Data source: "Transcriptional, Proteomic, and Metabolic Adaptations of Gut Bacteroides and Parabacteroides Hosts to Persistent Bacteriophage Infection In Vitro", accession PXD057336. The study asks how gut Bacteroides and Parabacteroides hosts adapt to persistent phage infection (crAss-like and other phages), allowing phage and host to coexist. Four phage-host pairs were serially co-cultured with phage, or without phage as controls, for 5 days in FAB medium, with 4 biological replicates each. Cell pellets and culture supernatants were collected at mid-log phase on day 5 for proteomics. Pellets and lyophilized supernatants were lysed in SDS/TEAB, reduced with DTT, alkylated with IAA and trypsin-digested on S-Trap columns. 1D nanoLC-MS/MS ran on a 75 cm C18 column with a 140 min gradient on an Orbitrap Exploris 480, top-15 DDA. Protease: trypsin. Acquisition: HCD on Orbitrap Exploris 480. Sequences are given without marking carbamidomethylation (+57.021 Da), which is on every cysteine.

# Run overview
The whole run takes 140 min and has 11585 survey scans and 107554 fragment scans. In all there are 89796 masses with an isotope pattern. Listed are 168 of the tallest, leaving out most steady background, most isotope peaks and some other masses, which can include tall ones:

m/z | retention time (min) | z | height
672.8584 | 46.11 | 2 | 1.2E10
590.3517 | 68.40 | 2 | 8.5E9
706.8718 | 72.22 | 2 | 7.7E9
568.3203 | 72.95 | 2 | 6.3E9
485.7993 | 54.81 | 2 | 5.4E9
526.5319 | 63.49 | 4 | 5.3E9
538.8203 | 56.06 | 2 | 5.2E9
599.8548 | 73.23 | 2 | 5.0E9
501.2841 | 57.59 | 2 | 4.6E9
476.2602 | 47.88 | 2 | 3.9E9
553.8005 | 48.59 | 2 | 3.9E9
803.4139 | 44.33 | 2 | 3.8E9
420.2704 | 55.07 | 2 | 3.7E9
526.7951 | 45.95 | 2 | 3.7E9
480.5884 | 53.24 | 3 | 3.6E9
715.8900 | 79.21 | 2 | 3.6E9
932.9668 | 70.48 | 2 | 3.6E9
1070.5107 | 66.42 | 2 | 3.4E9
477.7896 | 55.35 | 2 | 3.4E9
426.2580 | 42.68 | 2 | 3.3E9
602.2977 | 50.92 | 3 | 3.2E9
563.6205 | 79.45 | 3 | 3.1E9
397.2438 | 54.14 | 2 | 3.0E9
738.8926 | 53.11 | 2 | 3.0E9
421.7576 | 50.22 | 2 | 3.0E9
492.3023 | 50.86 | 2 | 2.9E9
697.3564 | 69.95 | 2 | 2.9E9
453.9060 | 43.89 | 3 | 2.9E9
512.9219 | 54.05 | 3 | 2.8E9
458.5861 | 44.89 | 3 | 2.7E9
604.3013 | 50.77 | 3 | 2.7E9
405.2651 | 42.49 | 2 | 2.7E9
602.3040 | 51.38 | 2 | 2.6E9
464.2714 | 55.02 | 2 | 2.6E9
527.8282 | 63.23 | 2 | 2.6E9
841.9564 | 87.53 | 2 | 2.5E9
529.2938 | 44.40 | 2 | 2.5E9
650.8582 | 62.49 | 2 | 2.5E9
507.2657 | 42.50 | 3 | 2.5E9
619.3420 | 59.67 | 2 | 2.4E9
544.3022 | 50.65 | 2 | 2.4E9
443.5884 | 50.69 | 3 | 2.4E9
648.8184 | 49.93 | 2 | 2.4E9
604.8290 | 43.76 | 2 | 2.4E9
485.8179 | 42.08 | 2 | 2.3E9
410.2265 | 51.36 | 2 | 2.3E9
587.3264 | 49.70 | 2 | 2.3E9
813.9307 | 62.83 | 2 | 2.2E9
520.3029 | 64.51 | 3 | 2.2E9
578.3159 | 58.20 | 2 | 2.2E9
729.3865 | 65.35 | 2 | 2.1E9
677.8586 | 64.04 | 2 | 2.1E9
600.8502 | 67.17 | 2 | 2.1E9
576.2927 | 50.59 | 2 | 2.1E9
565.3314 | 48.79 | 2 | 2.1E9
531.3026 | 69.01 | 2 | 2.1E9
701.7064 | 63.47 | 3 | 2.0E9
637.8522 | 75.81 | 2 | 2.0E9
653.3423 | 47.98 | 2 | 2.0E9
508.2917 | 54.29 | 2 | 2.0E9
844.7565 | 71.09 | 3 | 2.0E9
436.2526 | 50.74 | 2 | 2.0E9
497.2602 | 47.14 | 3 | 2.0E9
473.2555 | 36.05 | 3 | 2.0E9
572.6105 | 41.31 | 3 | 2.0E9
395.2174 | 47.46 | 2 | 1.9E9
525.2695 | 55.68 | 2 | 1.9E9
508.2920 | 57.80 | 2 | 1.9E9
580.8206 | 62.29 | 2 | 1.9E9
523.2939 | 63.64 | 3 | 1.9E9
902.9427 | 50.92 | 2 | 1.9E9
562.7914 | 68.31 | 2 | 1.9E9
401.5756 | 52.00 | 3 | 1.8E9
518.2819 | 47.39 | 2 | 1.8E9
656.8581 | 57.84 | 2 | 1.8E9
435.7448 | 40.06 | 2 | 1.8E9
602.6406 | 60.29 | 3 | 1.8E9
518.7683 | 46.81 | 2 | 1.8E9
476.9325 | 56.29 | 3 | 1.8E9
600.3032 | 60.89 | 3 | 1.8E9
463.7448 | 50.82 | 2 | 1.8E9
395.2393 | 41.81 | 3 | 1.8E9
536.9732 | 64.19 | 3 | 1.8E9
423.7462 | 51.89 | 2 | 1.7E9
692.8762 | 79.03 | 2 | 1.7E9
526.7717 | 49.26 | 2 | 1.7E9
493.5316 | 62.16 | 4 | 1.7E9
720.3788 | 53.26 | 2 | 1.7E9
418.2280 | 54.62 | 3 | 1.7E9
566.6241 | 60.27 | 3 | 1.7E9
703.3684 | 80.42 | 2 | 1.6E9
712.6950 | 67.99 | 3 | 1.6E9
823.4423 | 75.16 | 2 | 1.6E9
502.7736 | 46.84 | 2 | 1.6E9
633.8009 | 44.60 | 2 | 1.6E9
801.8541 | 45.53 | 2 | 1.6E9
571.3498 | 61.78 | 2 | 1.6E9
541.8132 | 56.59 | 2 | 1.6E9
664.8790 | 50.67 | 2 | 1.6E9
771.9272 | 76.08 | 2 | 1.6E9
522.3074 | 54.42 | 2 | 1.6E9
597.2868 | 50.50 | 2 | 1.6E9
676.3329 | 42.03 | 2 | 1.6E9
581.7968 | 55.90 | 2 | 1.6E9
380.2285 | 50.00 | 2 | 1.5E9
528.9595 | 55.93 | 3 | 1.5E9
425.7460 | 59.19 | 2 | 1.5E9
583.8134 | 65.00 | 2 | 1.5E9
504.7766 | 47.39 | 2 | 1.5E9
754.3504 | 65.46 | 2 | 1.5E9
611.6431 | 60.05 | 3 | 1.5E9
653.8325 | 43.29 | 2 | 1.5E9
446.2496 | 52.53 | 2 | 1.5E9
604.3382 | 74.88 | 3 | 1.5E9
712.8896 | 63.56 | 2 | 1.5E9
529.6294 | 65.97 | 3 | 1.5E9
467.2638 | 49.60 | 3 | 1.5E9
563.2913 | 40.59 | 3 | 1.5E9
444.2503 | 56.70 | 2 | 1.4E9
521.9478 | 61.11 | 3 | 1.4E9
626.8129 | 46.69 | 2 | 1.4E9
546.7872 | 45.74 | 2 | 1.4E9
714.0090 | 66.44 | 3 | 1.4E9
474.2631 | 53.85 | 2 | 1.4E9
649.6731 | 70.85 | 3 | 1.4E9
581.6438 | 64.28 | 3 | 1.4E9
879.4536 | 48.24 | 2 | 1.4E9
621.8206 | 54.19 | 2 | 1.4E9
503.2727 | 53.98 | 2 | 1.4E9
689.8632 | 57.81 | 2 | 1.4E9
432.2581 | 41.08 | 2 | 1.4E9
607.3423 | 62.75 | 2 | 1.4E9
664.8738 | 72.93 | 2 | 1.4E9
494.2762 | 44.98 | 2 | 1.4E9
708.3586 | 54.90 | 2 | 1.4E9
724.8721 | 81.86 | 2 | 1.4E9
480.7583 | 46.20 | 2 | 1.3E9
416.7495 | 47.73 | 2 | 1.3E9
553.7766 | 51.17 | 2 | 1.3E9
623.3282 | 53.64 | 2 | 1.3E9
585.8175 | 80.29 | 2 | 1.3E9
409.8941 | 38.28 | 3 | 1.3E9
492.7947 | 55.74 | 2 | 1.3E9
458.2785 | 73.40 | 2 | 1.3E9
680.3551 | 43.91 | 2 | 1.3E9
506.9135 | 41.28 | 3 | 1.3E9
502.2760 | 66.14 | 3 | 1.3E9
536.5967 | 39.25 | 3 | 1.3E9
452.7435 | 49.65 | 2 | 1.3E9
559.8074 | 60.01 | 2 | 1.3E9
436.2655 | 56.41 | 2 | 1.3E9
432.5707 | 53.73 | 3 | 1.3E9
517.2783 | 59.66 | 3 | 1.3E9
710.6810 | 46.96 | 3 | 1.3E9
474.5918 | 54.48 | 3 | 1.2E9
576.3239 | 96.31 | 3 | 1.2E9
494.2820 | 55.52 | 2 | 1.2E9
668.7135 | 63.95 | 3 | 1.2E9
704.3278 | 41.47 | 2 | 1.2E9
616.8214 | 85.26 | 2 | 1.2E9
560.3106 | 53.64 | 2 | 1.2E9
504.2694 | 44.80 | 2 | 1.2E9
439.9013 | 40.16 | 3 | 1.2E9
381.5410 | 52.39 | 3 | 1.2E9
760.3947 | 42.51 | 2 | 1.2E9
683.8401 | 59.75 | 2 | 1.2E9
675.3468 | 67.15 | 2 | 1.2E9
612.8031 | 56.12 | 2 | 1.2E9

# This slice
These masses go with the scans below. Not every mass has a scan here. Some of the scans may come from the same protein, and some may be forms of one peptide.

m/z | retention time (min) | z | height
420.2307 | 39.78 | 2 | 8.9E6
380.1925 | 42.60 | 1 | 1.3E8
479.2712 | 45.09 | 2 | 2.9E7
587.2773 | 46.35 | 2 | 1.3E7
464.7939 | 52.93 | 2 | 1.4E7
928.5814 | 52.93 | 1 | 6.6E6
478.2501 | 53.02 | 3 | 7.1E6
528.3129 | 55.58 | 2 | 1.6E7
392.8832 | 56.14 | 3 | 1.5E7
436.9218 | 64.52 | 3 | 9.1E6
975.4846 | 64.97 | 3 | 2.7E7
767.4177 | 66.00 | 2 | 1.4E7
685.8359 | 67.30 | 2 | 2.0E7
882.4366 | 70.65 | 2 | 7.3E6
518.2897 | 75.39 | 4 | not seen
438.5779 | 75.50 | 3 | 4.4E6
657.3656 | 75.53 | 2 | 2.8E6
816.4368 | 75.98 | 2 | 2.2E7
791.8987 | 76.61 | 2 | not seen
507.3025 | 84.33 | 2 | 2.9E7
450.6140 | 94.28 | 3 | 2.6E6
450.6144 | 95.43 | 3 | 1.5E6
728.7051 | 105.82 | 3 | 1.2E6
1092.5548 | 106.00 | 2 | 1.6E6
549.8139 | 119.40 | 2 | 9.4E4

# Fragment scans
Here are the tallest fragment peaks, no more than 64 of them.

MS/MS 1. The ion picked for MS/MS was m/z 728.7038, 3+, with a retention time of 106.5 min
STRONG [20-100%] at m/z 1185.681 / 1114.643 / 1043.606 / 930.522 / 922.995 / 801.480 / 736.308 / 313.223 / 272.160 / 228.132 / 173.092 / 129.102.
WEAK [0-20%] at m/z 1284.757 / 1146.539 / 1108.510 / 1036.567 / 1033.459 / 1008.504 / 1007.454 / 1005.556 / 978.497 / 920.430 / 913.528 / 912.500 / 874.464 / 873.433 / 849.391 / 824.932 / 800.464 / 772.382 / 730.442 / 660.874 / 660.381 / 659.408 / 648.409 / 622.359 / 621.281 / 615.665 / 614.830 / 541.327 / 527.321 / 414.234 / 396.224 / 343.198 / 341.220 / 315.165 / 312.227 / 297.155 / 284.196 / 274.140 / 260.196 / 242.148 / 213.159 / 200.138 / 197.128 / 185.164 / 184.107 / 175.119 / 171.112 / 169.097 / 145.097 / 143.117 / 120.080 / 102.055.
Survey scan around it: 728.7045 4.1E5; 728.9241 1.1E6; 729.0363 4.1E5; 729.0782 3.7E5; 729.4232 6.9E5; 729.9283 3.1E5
Assigned peaks: 175.119 = y1 +R, 621.281 = y5, 736.308 = y6 +D, 849.391 = y7 +L, 920.430 = y8 +A, 1007.454 = y9 +S, 1108.510 = y10 +T, 648.409 = b6, 1005.556 = b9 +LDE, 873.433 = y16-NH3^2, 978.497 = y18-NH3^2, 184.107 = a2, 102.055 = immonium E
Rank 1: NPPILILDEATSALDTESER
Confidence: 90%
Source protein: Lipid A export ATP-binding/permease protein MsbA (msbA, A0A6N2X186, Bacteroides intestinalis)
Probably mixed in: TAVAAIEAAGGSVVKL, charge 2, m/z 728.92; its peaks: 173.092 = b2, 260.196 = y2, 272.160 = b3, 343.198 = b4, 414.234 = b5, 659.408 = y7, 730.442 = y8, 801.480 = y9, 930.522 = y10, 1043.606 = y11, 1114.643 = y12, 1185.681 = y13

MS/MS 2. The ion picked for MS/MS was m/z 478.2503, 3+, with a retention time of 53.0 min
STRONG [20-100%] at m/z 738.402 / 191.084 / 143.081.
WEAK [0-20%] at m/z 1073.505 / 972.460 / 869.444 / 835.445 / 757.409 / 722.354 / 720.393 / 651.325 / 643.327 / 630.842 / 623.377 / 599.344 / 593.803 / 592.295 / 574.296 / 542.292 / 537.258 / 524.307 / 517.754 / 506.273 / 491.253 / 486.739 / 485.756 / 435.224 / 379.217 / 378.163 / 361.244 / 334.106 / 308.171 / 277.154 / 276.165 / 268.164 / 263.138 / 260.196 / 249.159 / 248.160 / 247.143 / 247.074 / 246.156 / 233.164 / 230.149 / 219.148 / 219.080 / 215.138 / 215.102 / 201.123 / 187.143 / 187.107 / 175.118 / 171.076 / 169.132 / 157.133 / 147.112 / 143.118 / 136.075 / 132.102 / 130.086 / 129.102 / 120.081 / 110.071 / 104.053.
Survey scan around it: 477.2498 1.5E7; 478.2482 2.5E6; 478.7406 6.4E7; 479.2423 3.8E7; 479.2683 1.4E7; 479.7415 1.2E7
Assigned peaks: 175.118 = y1 +R, 506.273 = y4 +MLS, 643.327 = y5 +H, 972.460 = y9, 486.739 = y9^2, 1073.505 = y10 +T, 537.258 = y10^2, 593.803 = y11^2 +I, 247.143 = b2 +VF, 219.148 = a2, 104.053 = immonium M, 110.071 = immonium H, 120.081 = immonium F
Rank 1: VFITGSNAHMLSR
Confidence: 90%
Source protein: ATP-binding protein (BILFYP9_02346, A0A6N2UZT4, Bacteroides intestinalis)
Probably mixed in: SMDVYITK, charge 2, m/z 478.74; its peaks: 147.112 = y1, 219.080 = b2, 248.160 = y2, 334.106 = b3, 361.244 = y3, 524.307 = y4, 623.377 = y5, 738.402 = y6, 869.444 = y7

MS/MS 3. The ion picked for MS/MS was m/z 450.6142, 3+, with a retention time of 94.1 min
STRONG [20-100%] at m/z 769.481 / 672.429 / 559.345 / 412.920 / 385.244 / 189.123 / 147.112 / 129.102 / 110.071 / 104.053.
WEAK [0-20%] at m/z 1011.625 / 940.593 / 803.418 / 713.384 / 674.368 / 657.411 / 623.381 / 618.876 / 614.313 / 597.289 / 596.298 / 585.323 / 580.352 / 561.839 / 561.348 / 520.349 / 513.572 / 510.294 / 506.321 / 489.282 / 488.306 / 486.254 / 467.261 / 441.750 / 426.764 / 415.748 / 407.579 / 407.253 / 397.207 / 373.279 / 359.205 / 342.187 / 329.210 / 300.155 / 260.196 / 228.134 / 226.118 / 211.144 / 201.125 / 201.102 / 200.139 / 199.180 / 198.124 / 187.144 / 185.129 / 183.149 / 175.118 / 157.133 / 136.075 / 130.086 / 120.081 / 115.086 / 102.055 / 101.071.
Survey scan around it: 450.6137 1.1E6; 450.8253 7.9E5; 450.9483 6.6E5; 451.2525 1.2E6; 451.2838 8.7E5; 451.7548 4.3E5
Assigned peaks: 147.112 = y1 +K, 260.196 = y2 +I, 520.349 = y4 +LF, 657.411 = y5 +H, 329.210 = y5^2, 940.593 = y8 +GLL, 1011.625 = y9 +A, 506.321 = y9^2, 618.876 = y11^2 +PQ, 412.920 = y11^3, 211.144 = b2 +LP, 467.261 = b5 +QAG, 415.748 = b8^2 +LLH, 129.102 = y1-H2O, 130.086 = y1-NH3, 561.839 = y10-NH3^2, 183.149 = a2, 101.071 = immonium Q, 110.071 = immonium H, 120.081 = immonium F
Rank 1: LPQAGLLHLFIK
Confidence: 50%
Not ruled out: LPQAGILHLFIK, 50%
The I/L forms fit the peaks equally well.
Source protein: YjbQ family protein (BILFYP9_04560, A0A6N2XD46, Bacteroides intestinalis)

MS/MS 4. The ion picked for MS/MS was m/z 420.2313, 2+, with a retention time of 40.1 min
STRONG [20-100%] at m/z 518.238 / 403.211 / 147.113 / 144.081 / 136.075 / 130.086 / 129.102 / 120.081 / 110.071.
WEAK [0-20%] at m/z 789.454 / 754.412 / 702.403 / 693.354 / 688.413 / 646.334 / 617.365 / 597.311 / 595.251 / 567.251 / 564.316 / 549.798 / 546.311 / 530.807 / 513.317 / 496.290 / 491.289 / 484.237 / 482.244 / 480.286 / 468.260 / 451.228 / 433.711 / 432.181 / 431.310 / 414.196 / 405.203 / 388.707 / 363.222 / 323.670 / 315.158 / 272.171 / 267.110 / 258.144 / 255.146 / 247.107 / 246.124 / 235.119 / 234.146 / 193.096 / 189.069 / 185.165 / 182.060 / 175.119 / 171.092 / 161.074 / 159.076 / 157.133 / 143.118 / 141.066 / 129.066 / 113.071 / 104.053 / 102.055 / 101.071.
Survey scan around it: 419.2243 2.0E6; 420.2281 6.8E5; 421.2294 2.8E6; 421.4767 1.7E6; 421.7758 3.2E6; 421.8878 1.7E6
Assigned peaks: 147.113 = y1 +K, 702.403 = y6, 267.110 = b2 +HE, 451.228 = b4 +AL, 564.316 = b5 +L, 693.354 = b6 +E, 129.102 = y1-H2O, 130.086 = y1-NH3, 258.144 = y2-H2O, 546.311 = b5-H2O, 102.055 = immonium E, 110.071 = immonium H
Rank 1: HEALLEK
Confidence: 90%
Source protein: a variant or close relative of Lipid A export ATP-binding/permease protein MsbA (msbA, A0A6N2X186, Bacteroides intestinalis)

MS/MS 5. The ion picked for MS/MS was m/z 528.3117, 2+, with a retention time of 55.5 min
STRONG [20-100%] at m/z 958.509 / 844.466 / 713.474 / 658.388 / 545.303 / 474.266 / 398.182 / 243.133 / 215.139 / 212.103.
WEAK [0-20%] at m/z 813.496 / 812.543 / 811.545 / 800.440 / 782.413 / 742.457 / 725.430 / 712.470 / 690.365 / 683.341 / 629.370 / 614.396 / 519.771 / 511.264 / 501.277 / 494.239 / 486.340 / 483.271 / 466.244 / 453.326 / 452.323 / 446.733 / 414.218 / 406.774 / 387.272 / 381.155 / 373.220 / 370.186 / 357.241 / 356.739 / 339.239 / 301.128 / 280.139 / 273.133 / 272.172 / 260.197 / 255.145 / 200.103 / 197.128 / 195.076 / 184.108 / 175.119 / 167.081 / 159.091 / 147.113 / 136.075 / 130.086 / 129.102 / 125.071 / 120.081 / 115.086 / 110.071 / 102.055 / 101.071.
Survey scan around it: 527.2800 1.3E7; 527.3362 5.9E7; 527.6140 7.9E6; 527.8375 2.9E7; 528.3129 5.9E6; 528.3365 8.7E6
Assigned peaks: 175.119 = y1 +R, 387.272 = y3 +LV, 486.340 = y4 +V, 614.396 = y5 +Q, 742.457 = y6 +Q, 813.496 = y7 +A, 243.133 = b2 +EL, 725.430 = y6-NH3, 102.055 = a1, 215.139 = a2, 101.071 = immonium Q
Rank 1: ELAQQVLVR
Confidence: 98%
Source protein: Phosphate-specific transport system accessory protein PhoU (phoU, A0A3E4ICJ5, Bacteroides intestinalis)

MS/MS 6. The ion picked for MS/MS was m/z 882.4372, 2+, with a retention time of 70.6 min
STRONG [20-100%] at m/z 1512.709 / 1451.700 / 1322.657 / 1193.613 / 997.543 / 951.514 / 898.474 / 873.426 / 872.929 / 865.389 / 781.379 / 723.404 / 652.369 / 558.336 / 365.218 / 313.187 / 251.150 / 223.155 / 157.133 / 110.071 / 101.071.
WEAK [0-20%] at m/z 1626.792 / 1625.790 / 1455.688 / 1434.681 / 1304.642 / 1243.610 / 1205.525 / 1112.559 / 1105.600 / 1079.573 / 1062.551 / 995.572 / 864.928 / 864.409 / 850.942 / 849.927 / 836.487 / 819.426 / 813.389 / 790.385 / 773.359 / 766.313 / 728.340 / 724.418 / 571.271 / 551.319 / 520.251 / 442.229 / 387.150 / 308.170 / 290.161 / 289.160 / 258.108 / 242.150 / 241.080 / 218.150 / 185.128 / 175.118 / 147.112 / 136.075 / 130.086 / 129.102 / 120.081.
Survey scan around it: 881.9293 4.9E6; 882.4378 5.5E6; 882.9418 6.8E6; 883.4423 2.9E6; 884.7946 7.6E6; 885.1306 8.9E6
Assigned peaks: 147.112 = y1 +K, 218.150 = y2 +A, 365.218 = y3 +F, 551.319 = y5 +SV, 652.369 = y6 +T, 723.404 = y7 +A, 836.487 = y8 +L, 951.514 = y9 +D, 1079.573 = y10 +Q, 1193.613 = y11 +N, 1322.657 = y12 +E, 1451.700 = y13 +E, 790.385 = y14^2 +Q, 185.128 = b2 +AL, 313.187 = b3 +Q, 442.229 = b4 +E, 571.271 = b5 +E, 129.102 = y1-H2O, 130.086 = y1-NH3, 1062.551 = y10-NH3, 1304.642 = y12-H2O, 1434.681 = y13-NH3, 781.379 = y14-H2O^2, 157.133 = a2, 387.150 = int. QEE, 101.071 = immonium Q, 120.081 = immonium F
Rank 1: ALQEENQDLATSVFAK
Confidence: 90%
Source protein: Phosphate-specific transport system accessory protein PhoU (phoU, A0A3E4ICJ5, Bacteroides intestinalis)
Probably mixed in: HLGPDMDVPAGDIGVGGR, charge 2, m/z 881.93; its peaks: 175.118 = y1, 251.150 = b2, 289.160 = y3, 308.170 = b3, 520.251 = b5, 558.336 = y6, 766.313 = b7, 865.389 = b8, 898.474 = y10, 997.543 = y11, 1205.525 = b12, 1243.610 = y13, 1455.688 = y15, 1512.709 = y16, 1625.790 = y17

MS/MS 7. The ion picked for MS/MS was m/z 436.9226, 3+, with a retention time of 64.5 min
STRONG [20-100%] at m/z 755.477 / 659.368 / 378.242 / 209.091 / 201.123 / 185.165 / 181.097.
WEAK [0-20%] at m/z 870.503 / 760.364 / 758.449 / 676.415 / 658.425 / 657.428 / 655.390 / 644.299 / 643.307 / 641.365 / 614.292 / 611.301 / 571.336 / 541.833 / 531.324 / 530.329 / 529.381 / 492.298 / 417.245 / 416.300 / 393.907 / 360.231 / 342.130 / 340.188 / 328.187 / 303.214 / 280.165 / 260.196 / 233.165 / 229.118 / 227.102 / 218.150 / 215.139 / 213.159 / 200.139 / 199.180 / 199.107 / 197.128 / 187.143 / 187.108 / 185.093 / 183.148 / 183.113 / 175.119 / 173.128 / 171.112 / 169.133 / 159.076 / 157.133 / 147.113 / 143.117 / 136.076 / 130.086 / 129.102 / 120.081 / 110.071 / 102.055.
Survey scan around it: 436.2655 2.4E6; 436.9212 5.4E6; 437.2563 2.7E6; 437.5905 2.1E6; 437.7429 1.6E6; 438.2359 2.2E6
Assigned peaks: 175.119 = y1 +R, 303.214 = y2 +K, 416.300 = y3 +L, 529.381 = y4 +L, 658.425 = y5 +E, 755.477 = y6 +P, 378.242 = y6^2, 870.503 = y7 +D, 492.298 = y8^2 +L, 541.833 = y9^2 +V, 393.907 = y10^3 +P, 227.102 = b2 +EP, 200.139 = y3-NH3^2, 209.091 = b2-H2O, 102.055 = a1, 199.107 = a2, 169.133 = int. PV-CO, 185.165 = int. VL-CO, 197.128 = int. PV, 201.123 = int. LD-CO, 213.159 = int. VL, 229.118 = int. LD, 328.187 = int. VLD, 340.188 = int. PEL, 342.130 = int. DPE
Rank 1: EPVLDPELLKR
Confidence: 99%
Source protein: Phosphate-specific transport system accessory protein PhoU (phoU, A0A3E4ICJ5, Bacteroides intestinalis)

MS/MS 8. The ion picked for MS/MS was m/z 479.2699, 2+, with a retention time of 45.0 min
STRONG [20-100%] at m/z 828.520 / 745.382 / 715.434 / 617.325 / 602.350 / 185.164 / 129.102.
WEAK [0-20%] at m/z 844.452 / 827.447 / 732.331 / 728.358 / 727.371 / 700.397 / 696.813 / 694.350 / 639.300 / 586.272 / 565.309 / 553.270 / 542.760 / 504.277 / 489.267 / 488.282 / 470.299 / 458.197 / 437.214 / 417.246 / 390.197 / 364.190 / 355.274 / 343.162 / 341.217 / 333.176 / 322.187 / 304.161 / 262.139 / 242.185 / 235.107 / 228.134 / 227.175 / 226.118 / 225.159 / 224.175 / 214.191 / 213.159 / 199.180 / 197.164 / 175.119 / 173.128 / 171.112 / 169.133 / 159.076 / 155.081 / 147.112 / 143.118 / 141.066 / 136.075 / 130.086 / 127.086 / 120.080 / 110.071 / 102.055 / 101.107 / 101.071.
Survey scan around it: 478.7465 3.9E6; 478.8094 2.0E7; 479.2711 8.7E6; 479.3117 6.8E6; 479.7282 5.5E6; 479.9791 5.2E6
Assigned peaks: 175.119 = y1 +R, 304.161 = y2 +E, 417.246 = y3 +L, 488.282 = y4 +A, 617.325 = y5 +E, 745.382 = y6 +Q, 844.452 = y7 +V, 213.159 = b2 +LV, 341.217 = b3 +Q, 727.371 = y6-H2O, 728.358 = y6-NH3, 364.190 = y6-H2O^2, 185.164 = a2, 101.071 = immonium Q, 102.055 = immonium E
Rank 1: LVQEALER
Confidence: 99%
Source protein: Lipid A export ATP-binding/permease protein MsbA (msbA, A0A6N2X186, Bacteroides intestinalis)
Probably mixed in: KIIIVGADK, charge 2, m/z 478.81; its peaks: 147.112 = y1, 242.185 = b2, 262.139 = y2, 333.176 = y3, 390.197 = y4, 489.267 = y5, 602.350 = y6, 715.434 = y7, 828.520 = y8

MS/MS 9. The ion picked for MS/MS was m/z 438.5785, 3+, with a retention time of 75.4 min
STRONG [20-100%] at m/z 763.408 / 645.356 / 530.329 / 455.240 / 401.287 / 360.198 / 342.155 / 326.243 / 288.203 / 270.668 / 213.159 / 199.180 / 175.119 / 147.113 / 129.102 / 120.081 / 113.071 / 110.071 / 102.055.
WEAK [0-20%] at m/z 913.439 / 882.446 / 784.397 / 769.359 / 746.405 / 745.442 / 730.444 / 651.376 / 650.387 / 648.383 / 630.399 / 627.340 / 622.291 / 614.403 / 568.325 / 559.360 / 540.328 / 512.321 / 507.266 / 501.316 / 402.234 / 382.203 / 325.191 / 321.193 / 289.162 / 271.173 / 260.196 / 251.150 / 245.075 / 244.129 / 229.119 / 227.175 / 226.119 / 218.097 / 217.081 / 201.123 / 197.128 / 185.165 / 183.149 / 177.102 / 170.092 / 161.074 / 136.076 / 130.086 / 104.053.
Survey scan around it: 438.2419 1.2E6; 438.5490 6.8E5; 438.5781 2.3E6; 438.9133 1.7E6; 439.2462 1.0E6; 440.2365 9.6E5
Assigned peaks: 175.119 = y1 +R, 288.203 = y2 +I, 401.287 = y3 +I, 530.329 = y4 +E, 645.356 = y5 +D, 746.405 = y6 +T, 342.155 = b3 +GFH, 455.240 = b4 +L, 568.325 = b5 +I, 784.397 = b7 +TD, 913.439 = b8 +E, 271.173 = y2-NH3, 512.321 = y4-H2O, 627.340 = y5-H2O, 177.102 = a2, 540.328 = a5, 199.180 = int. LI-CO, 217.081 = int. TD, 227.175 = int. LI, 245.075 = int. DE, 251.150 = int. HL, 102.055 = immonium E, 110.071 = immonium H, 120.081 = immonium F
Rank 1: GFHLITDEIIR
Confidence: 99%
Source protein: YjbQ family protein (BILFYP9_04560, A0A6N2XD46, Bacteroides intestinalis)

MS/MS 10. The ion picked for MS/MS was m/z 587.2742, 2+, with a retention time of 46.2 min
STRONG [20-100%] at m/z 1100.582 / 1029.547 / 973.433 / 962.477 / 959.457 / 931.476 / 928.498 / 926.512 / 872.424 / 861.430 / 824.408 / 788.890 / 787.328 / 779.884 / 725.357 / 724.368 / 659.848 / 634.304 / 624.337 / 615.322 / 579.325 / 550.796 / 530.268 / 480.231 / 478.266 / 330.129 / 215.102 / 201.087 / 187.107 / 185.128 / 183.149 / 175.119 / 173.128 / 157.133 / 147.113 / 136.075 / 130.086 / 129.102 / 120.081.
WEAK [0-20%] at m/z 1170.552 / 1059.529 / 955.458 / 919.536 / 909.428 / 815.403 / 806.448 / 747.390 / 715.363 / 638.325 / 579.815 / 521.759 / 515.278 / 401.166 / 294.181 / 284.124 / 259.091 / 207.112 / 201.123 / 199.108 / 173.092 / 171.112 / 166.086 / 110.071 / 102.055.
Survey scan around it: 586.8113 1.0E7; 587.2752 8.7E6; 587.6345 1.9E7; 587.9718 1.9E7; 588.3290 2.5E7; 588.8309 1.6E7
Assigned peaks: 175.119 = y1 +R, 638.325 = y5, 725.357 = y6 +S, 872.424 = y7 +F, 959.457 = y8 +S, 480.231 = y8^2, 215.102 = b2 +DV, 284.124 = b3-H2O, 187.107 = a2, 120.081 = immonium F, 136.075 = immonium Y
Rank 1: DVSFSYDGKR
Confidence: 90%
Source protein: Lipid A export ATP-binding/permease protein MsbA (msbA, A0A6N2X186, Bacteroides intestinalis)
Probably mixed in: IAEEAFATGKQHPSFK, charge 3, m/z 587.64; its peaks: 147.113 = y1, 185.128 = b2, 294.181 = y2, 478.266 = y4, 615.322 = y5, 928.498 = y8, 1029.547 = y9, 1100.582 = y10

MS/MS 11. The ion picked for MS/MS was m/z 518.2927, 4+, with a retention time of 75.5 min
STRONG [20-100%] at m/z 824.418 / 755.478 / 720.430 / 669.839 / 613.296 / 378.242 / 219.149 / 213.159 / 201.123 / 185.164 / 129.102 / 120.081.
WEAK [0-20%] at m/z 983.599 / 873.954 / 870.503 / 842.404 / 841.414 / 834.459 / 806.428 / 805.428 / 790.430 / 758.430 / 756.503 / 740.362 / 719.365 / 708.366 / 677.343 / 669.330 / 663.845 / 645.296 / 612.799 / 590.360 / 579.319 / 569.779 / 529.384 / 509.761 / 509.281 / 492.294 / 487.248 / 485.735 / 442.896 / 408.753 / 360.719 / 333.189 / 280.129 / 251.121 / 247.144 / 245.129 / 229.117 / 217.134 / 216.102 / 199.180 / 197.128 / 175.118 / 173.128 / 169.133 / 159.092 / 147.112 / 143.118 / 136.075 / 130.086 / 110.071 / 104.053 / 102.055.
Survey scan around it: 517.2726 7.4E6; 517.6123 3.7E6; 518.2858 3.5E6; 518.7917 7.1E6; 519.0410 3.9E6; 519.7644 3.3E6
Compared with scan 7, this peptide measures about 761.40 Da heavier. The peaks in common include that scan's y1, y4, y6, y6^2, y7 and y8^2.
Assigned peaks: 175.118 = y1 +R, 529.384 = y4 +LLK, 755.478 = y6 +PE, 378.242 = y6^2, 870.503 = y7 +D, 983.599 = y8 +L, 492.294 = y8^2, 590.360 = y10^2 +PV, 247.144 = b2 +FV, 790.430 = y13-NH3^2, 485.735 = b8-H2O^2, 219.149 = a2, 102.055 = immonium E, 120.081 = immonium F
Rank 1: FVLNCKEPVLDPELLKR
Confidence: 90%
Source protein: Phosphate-specific transport system accessory protein PhoU (phoU, A0A3E4ICJ5, Bacteroides intestinalis)

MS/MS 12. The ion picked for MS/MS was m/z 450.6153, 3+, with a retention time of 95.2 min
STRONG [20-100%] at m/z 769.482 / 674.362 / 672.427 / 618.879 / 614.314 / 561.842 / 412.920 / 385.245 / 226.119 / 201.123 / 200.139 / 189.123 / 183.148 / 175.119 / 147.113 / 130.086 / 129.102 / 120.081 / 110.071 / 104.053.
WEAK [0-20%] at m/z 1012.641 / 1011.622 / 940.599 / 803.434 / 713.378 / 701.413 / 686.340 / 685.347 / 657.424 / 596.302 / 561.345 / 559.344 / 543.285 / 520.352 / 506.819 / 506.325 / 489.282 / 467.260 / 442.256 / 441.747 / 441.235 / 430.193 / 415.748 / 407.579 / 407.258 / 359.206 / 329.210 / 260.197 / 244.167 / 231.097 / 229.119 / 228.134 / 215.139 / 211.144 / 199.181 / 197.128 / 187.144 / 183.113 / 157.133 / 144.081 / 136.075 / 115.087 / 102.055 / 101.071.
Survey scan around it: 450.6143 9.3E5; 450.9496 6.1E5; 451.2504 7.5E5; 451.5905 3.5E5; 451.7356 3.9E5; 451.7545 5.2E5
Assigned peaks: 147.113 = y1 +K, 260.197 = y2 +I, 407.258 = y3 +F, 520.352 = y4 +L, 329.210 = y5^2 +H, 940.599 = y8 +GLL, 1011.622 = y9 +A, 506.325 = y9^2, 618.879 = y11^2 +PQ, 412.920 = y11^3, 211.144 = b2 +LP, 467.260 = b5 +QAG, 415.748 = b8^2 +LLH, 129.102 = y1-H2O, 130.086 = y1-NH3, 561.842 = y10-NH3^2, 183.148 = a2, 101.071 = immonium Q, 110.071 = immonium H, 120.081 = immonium F
Rank 1: LPQAGLLHLFIK
Confidence: 50%
Not ruled out: LPQAGILHLFIK, 50%
The I/L forms fit the peaks equally well.
Source protein: YjbQ family protein (BILFYP9_04560, A0A6N2XD46, Bacteroides intestinalis)

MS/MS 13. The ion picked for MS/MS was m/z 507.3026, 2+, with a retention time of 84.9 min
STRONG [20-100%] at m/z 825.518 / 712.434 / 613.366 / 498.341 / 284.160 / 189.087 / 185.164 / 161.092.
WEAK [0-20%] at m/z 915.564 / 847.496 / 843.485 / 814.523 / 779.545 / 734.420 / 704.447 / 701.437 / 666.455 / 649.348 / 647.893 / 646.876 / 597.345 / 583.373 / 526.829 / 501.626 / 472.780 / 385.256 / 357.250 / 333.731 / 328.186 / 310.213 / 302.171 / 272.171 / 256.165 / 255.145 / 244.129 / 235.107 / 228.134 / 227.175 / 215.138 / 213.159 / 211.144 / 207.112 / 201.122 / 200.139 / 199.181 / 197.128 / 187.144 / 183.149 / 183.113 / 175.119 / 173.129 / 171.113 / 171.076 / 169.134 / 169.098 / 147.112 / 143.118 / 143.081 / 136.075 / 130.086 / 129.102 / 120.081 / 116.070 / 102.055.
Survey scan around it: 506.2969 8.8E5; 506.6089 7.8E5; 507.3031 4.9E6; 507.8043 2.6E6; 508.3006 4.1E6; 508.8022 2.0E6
Assigned peaks: 175.119 = y1 +R, 272.171 = y2 +P, 385.256 = y3 +L, 498.341 = y4 +L, 613.366 = y5 +D, 712.434 = y6 +V, 825.518 = y7 +L, 189.087 = b2 +ST, 302.171 = b3 +L, 255.145 = y2-NH3, 171.076 = b2-H2O, 284.160 = b3-H2O, 161.092 = a2, 183.149 = int. LP-CO, 185.164 = int. LV-CO, 187.144 = int. TL-CO, 197.128 = int. TL-H2O, 199.181 = int. LL-CO, 211.144 = int. LP, 213.159 = int. LV, 215.138 = int. TL, 227.175 = int. LL, 328.186 = int. LVD
Rank 1: STLVDLLPR
Confidence: 99%
Source protein: Lipid A export ATP-binding/permease protein MsbA (msbA, A0A6N2X186, Bacteroides intestinalis)

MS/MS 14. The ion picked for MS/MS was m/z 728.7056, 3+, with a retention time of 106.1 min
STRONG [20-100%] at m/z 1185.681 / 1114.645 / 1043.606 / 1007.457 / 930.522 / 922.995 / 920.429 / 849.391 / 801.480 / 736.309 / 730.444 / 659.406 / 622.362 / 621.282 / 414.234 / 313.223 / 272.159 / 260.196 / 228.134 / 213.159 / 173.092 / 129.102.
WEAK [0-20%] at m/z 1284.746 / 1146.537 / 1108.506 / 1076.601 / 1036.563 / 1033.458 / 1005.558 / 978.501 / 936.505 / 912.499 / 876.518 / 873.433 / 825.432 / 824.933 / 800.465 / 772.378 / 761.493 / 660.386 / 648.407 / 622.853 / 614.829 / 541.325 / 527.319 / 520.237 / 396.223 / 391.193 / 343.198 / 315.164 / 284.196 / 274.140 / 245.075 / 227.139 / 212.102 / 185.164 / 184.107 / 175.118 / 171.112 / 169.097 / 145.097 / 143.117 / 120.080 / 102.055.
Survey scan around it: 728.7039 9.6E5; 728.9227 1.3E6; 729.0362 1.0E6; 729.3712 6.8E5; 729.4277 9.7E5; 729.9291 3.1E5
Same precursor as scan 1 and at about the same time. The peaks in common include scan 1's b9, y1, y5, y6, y7, y8, y9 and y10.
Assigned peaks: 175.118 = y1 +R, 391.193 = y3 +SE, 520.237 = y4 +E, 621.282 = y5 +T, 736.309 = y6 +D, 849.391 = y7 +L, 920.429 = y8 +A, 1007.457 = y9 +S, 1108.506 = y10 +T, 212.102 = b2 +NP, 648.407 = b6, 761.493 = b7 +L, 876.518 = b8 +D, 1005.558 = b9 +E, 1076.601 = b10 +A, 184.107 = a2, 102.055 = immonium E
Rank 1: NPPILILDEATSALDTESER
Confidence: 99%
Source protein: Lipid A export ATP-binding/permease protein MsbA (msbA, A0A6N2X186, Bacteroides intestinalis)
Probably mixed in: TAVAAIEAAGGSVVKL, charge 2, m/z 728.92; its peaks: 173.092 = b2, 260.196 = y2, 272.159 = b3, 343.198 = b4, 414.234 = b5, 527.319 = b6, 659.406 = y7, 730.444 = y8, 801.480 = y9, 930.522 = y10, 1043.606 = y11, 1114.645 = y12, 1185.681 = y13, 1284.746 = y14

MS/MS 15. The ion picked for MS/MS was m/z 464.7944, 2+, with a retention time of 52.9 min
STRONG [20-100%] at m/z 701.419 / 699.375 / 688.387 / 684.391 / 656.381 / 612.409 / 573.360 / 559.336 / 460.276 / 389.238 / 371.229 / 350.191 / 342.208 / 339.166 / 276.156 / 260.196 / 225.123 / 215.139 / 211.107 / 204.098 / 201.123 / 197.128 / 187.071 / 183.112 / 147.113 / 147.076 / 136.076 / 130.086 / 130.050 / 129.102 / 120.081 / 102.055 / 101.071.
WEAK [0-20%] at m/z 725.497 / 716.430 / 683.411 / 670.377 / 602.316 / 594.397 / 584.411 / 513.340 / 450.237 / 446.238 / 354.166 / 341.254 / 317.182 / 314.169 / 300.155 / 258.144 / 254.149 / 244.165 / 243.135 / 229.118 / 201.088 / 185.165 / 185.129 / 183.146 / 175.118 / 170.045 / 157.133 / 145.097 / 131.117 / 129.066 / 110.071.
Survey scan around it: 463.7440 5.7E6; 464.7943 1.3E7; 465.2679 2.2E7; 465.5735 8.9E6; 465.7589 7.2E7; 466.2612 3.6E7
Assigned peaks: 147.076 = y1 +Q, 204.098 = y2 +G, 317.182 = y3 +I, 341.254 = b3 +KIV, 513.340 = b5 +AT, 612.409 = b6 +V, 725.497 = b7 +I, 129.066 = y1-H2O, 130.050 = y1-NH3, 187.071 = y2-NH3, 300.155 = y3-NH3, 670.377 = y7-NH3, 594.397 = b6-H2O, 584.411 = a6, 101.071 = immonium Q
Rank 1: KIVATVIGQ
Confidence: 99%
Source protein: YjbQ family protein (BILFYP9_04560, A0A6N2XD46, Bacteroides intestinalis)

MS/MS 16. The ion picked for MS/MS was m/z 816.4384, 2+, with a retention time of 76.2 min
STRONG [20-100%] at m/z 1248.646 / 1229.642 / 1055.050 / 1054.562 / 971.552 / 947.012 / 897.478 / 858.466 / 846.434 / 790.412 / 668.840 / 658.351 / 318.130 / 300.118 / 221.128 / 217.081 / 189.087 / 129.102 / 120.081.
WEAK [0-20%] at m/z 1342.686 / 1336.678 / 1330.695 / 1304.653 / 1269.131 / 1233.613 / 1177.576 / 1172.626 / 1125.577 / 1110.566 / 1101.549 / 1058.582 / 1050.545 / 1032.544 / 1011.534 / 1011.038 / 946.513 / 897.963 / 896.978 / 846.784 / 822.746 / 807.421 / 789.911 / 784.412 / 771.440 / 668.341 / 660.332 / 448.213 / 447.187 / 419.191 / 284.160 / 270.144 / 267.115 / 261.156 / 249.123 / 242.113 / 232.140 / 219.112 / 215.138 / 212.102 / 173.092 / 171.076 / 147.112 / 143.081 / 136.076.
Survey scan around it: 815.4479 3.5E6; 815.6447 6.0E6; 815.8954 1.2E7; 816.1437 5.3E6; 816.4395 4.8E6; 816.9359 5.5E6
Assigned peaks: 232.140 = y2 +GR, 448.213 = y4 +TD, 658.351 = y6 +PI, 771.440 = y7 +I, 858.466 = y8 +S, 971.552 = y9 +L, 1058.582 = y10 +S, 1172.626 = y11 +N, 1229.642 = y12 +G, 1330.695 = y13 +T, 189.087 = b2 +ST, 171.076 = b2-H2O, 284.160 = b3-H2O, 807.421 = precursor-H2O^2
Rank 1: STLTGNSLSIPITDGR
Confidence: 90%
Source protein: YjbQ family protein (BILFYP9_04560, A0A6N2XD46, Bacteroides intestinalis)

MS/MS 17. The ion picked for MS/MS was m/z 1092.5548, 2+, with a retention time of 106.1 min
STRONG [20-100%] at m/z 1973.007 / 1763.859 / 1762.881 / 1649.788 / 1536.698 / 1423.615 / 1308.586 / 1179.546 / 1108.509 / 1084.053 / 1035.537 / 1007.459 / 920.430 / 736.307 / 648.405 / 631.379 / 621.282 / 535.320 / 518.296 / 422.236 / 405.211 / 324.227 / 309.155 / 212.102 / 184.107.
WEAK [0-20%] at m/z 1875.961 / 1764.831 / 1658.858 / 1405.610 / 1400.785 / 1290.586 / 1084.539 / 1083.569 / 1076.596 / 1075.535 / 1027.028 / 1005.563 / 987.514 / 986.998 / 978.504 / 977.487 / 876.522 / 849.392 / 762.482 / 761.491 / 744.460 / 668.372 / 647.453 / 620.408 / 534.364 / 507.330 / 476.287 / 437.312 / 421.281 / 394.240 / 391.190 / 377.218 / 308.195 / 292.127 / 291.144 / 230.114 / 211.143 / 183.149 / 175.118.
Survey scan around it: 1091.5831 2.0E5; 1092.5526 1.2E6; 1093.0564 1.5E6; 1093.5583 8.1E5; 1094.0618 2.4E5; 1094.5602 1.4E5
Same neutral mass as scan 14, at another charge and at about the same time. Shared peaks include scan 14's y1, y3, y5, y6, y7, y8, y9 and y10.
Assigned peaks: 175.118 = y1 +R, 391.190 = y3 +SE, 621.282 = y5 +TE, 736.307 = y6 +D, 849.392 = y7 +L, 920.430 = y8 +A, 1007.459 = y9 +S, 1108.509 = y10 +T, 1179.546 = y11 +A, 1308.586 = y12 +E, 1423.615 = y13 +D, 1536.698 = y14 +L, 1649.788 = y15 +I, 1762.881 = y16 +L, 1875.961 = y17 +I, 1973.007 = y18 +P, 986.998 = y18^2, 1035.537 = y19^2 +P, 212.102 = b2 +NP, 309.155 = b3 +P, 422.236 = b4 +I, 535.320 = b5 +L, 648.405 = b6 +I, 761.491 = b7 +L, 876.522 = b8 +D, 1005.563 = b9 +E, 1076.596 = b10 +A, 1290.586 = y12-H2O, 1405.610 = y13-H2O, 978.504 = y18-NH3^2, 1027.028 = y19-NH3^2, 291.144 = b3-H2O, 292.127 = b3-NH3, 405.211 = b4-NH3, 518.296 = b5-NH3, 631.379 = b6-NH3, 744.460 = b7-NH3, 184.107 = a2, 507.330 = a5, 620.408 = a6, 1084.053 = precursor-NH3^2, 183.149 = int. PI-CO, 211.143 = int. PI, 308.195 = int. PPI, 324.227 = int. PIL, 421.281 = int. PPIL, 437.312 = int. PILI, 534.364 = int. PPILI
Rank 1: NPPILILDEATSALDTESER
Confidence: 99%
Source protein: Lipid A export ATP-binding/permease protein MsbA (msbA, A0A6N2X186, Bacteroides intestinalis)

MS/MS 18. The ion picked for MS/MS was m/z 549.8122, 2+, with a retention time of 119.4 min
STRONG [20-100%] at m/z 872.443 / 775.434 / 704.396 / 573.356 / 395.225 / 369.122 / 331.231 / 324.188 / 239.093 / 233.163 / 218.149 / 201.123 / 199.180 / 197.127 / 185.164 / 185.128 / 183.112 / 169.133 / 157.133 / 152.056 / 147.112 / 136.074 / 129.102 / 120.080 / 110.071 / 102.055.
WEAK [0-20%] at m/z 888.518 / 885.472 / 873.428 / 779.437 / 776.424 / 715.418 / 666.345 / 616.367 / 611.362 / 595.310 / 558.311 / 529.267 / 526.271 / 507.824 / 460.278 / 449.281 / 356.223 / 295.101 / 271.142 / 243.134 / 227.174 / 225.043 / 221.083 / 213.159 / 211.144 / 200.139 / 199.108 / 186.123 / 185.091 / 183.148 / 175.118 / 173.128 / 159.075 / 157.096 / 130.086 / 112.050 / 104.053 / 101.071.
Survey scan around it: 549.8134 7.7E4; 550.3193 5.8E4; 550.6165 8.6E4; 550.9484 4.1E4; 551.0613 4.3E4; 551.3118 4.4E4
Assigned peaks: 147.112 = y1 +K, 218.149 = y2 +A, 331.231 = y3 +L, 460.278 = y4 +E, 573.356 = y5 +L, 704.396 = y6 +M, 775.434 = y7 +A, 888.518 = y8 +L, 324.188 = b3 +(-17.03)-QVL, 395.225 = b4 +A, 526.271 = b5 +M, 129.102 = y1-H2O, 130.086 = y1-NH3, 200.139 = y2-H2O, 201.123 = y2-NH3, 183.112 = a2, 101.071 = immonium Q, 102.055 = immonium E, 104.053 = immonium M
Rank 1: (-17.03)-QVLAMLELAK
Confidence: 99%
Source protein: Phosphate-specific transport system accessory protein PhoU (phoU, A0A3E4ICJ5, Bacteroides intestinalis)

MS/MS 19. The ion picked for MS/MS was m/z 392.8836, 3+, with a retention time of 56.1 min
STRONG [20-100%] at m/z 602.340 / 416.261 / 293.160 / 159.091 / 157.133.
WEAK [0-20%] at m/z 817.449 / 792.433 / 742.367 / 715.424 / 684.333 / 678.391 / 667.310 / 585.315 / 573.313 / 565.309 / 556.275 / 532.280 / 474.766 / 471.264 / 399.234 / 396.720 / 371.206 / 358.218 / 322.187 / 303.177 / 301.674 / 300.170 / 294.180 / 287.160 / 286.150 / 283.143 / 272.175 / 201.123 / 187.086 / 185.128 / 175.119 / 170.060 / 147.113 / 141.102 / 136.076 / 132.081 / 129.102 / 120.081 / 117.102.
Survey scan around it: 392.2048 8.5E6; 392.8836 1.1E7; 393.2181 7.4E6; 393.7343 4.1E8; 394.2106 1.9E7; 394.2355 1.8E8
Assigned peaks: 175.119 = y1 +R, 322.187 = y2 +F, 565.309 = y4 +KD, 678.391 = y5 +I, 792.433 = y6 +N, 396.720 = y6^2, 474.766 = y8^2 +GV, 532.280 = y9^2 +D, 201.123 = a2, 120.081 = immonium F
Rank 1: IDGVNIKDFR
Confidence: 90%
Source protein: Lipid A export ATP-binding/permease protein MsbA (msbA, A0A6N2X186, Bacteroides intestinalis)

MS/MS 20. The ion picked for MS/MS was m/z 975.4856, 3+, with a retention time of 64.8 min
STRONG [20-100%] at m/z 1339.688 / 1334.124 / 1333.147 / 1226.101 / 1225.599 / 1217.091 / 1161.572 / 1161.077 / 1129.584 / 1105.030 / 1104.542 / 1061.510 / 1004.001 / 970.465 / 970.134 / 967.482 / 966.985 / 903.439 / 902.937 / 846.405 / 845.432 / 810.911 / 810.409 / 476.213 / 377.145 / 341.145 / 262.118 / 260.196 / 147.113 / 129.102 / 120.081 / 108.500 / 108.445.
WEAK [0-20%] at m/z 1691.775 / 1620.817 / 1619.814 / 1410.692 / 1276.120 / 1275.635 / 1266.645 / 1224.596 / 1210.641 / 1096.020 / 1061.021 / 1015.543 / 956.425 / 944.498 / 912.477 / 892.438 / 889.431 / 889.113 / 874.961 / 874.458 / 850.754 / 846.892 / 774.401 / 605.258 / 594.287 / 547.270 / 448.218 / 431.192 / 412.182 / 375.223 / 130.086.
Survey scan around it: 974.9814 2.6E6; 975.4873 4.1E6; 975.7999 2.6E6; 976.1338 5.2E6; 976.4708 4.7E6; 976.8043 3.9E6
Assigned peaks: -
Rank 1: no confident match

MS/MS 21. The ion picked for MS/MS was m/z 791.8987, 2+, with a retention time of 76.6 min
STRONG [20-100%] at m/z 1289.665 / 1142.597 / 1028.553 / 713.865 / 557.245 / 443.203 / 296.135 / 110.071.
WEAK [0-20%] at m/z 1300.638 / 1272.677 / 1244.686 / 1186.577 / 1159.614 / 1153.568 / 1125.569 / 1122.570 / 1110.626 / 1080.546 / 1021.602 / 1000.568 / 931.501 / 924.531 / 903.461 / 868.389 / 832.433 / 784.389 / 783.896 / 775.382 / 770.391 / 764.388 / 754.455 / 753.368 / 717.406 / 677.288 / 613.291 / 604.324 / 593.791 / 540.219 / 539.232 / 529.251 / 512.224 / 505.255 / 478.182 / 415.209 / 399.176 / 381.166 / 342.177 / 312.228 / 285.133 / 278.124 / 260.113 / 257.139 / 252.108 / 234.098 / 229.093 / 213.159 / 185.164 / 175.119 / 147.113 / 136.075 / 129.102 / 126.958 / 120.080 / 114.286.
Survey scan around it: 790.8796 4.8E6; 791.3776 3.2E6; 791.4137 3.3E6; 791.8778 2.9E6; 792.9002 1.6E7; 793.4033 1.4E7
Assigned peaks: -
Rank 1: no reliable match

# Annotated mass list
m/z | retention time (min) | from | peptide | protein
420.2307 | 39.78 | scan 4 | HEALLEK | a variant or close relative of msbA
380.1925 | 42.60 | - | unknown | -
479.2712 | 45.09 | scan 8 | LVQEALER | msbA
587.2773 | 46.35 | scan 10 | DVSFSYDGKR | msbA
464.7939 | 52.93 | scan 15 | KIVATVIGQ | YjbQ family protein (A0A6N2XD46)
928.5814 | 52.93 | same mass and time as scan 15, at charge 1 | KIVATVIGQ | YjbQ family protein (A0A6N2XD46)
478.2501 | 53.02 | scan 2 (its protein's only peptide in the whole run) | VFITGSNAHMLSR | ATP-binding protein (A0A6N2UZT4) (rests on one peptide)
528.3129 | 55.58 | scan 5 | ELAQQVLVR | phoU
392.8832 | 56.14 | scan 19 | IDGVNIKDFR | msbA
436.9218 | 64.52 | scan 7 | EPVLDPELLKR | phoU
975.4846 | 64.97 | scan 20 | unknown | -
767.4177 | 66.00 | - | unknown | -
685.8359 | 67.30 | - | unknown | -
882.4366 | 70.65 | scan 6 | ALQEENQDLATSVFAK | phoU
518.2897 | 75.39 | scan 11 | FVLNCKEPVLDPELLKR | phoU
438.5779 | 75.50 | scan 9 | GFHLITDEIIR | YjbQ family protein (A0A6N2XD46)
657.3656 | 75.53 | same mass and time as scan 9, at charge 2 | GFHLITDEIIR | YjbQ family protein (A0A6N2XD46)
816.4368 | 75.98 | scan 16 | STLTGNSLSIPITDGR | YjbQ family protein (A0A6N2XD46)
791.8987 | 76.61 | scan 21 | unknown | -
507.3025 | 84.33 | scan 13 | STLVDLLPR | msbA
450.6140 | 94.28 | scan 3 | LPQAGLLHLFIK (I or L uncertain) | YjbQ family protein (A0A6N2XD46)
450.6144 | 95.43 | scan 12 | LPQAGLLHLFIK (I or L uncertain) | YjbQ family protein (A0A6N2XD46)
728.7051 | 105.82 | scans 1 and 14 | NPPILILDEATSALDTESER | msbA
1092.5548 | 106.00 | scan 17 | NPPILILDEATSALDTESER | msbA
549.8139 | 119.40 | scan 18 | (-17.03)-QVLAMLELAK | phoU

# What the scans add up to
- Scans 1, 4, 8, 10, 13, 14, 17 and 19: 6 peptides of Lipid A export ATP-binding/permease protein MsbA (msbA, A0A6N2X186, Bacteroides intestinalis) or of its close relatives.
- Scans 3, 9, 12, 15 and 16: 4 peptides of YjbQ family protein (BILFYP9_04560, A0A6N2XD46, Bacteroides intestinalis). These scans cover residues 19-29, 34-45, 96-111 and 133-141 of its 141 residues.
- Scans 5, 6, 7, 11 and 18: 5 peptides of Phosphate-specific transport system accessory protein PhoU (phoU, A0A3E4ICJ5, Bacteroides intestinalis). These scans cover residues 40-48, 103-119, 128-137 and 139-154 of its 231 residues.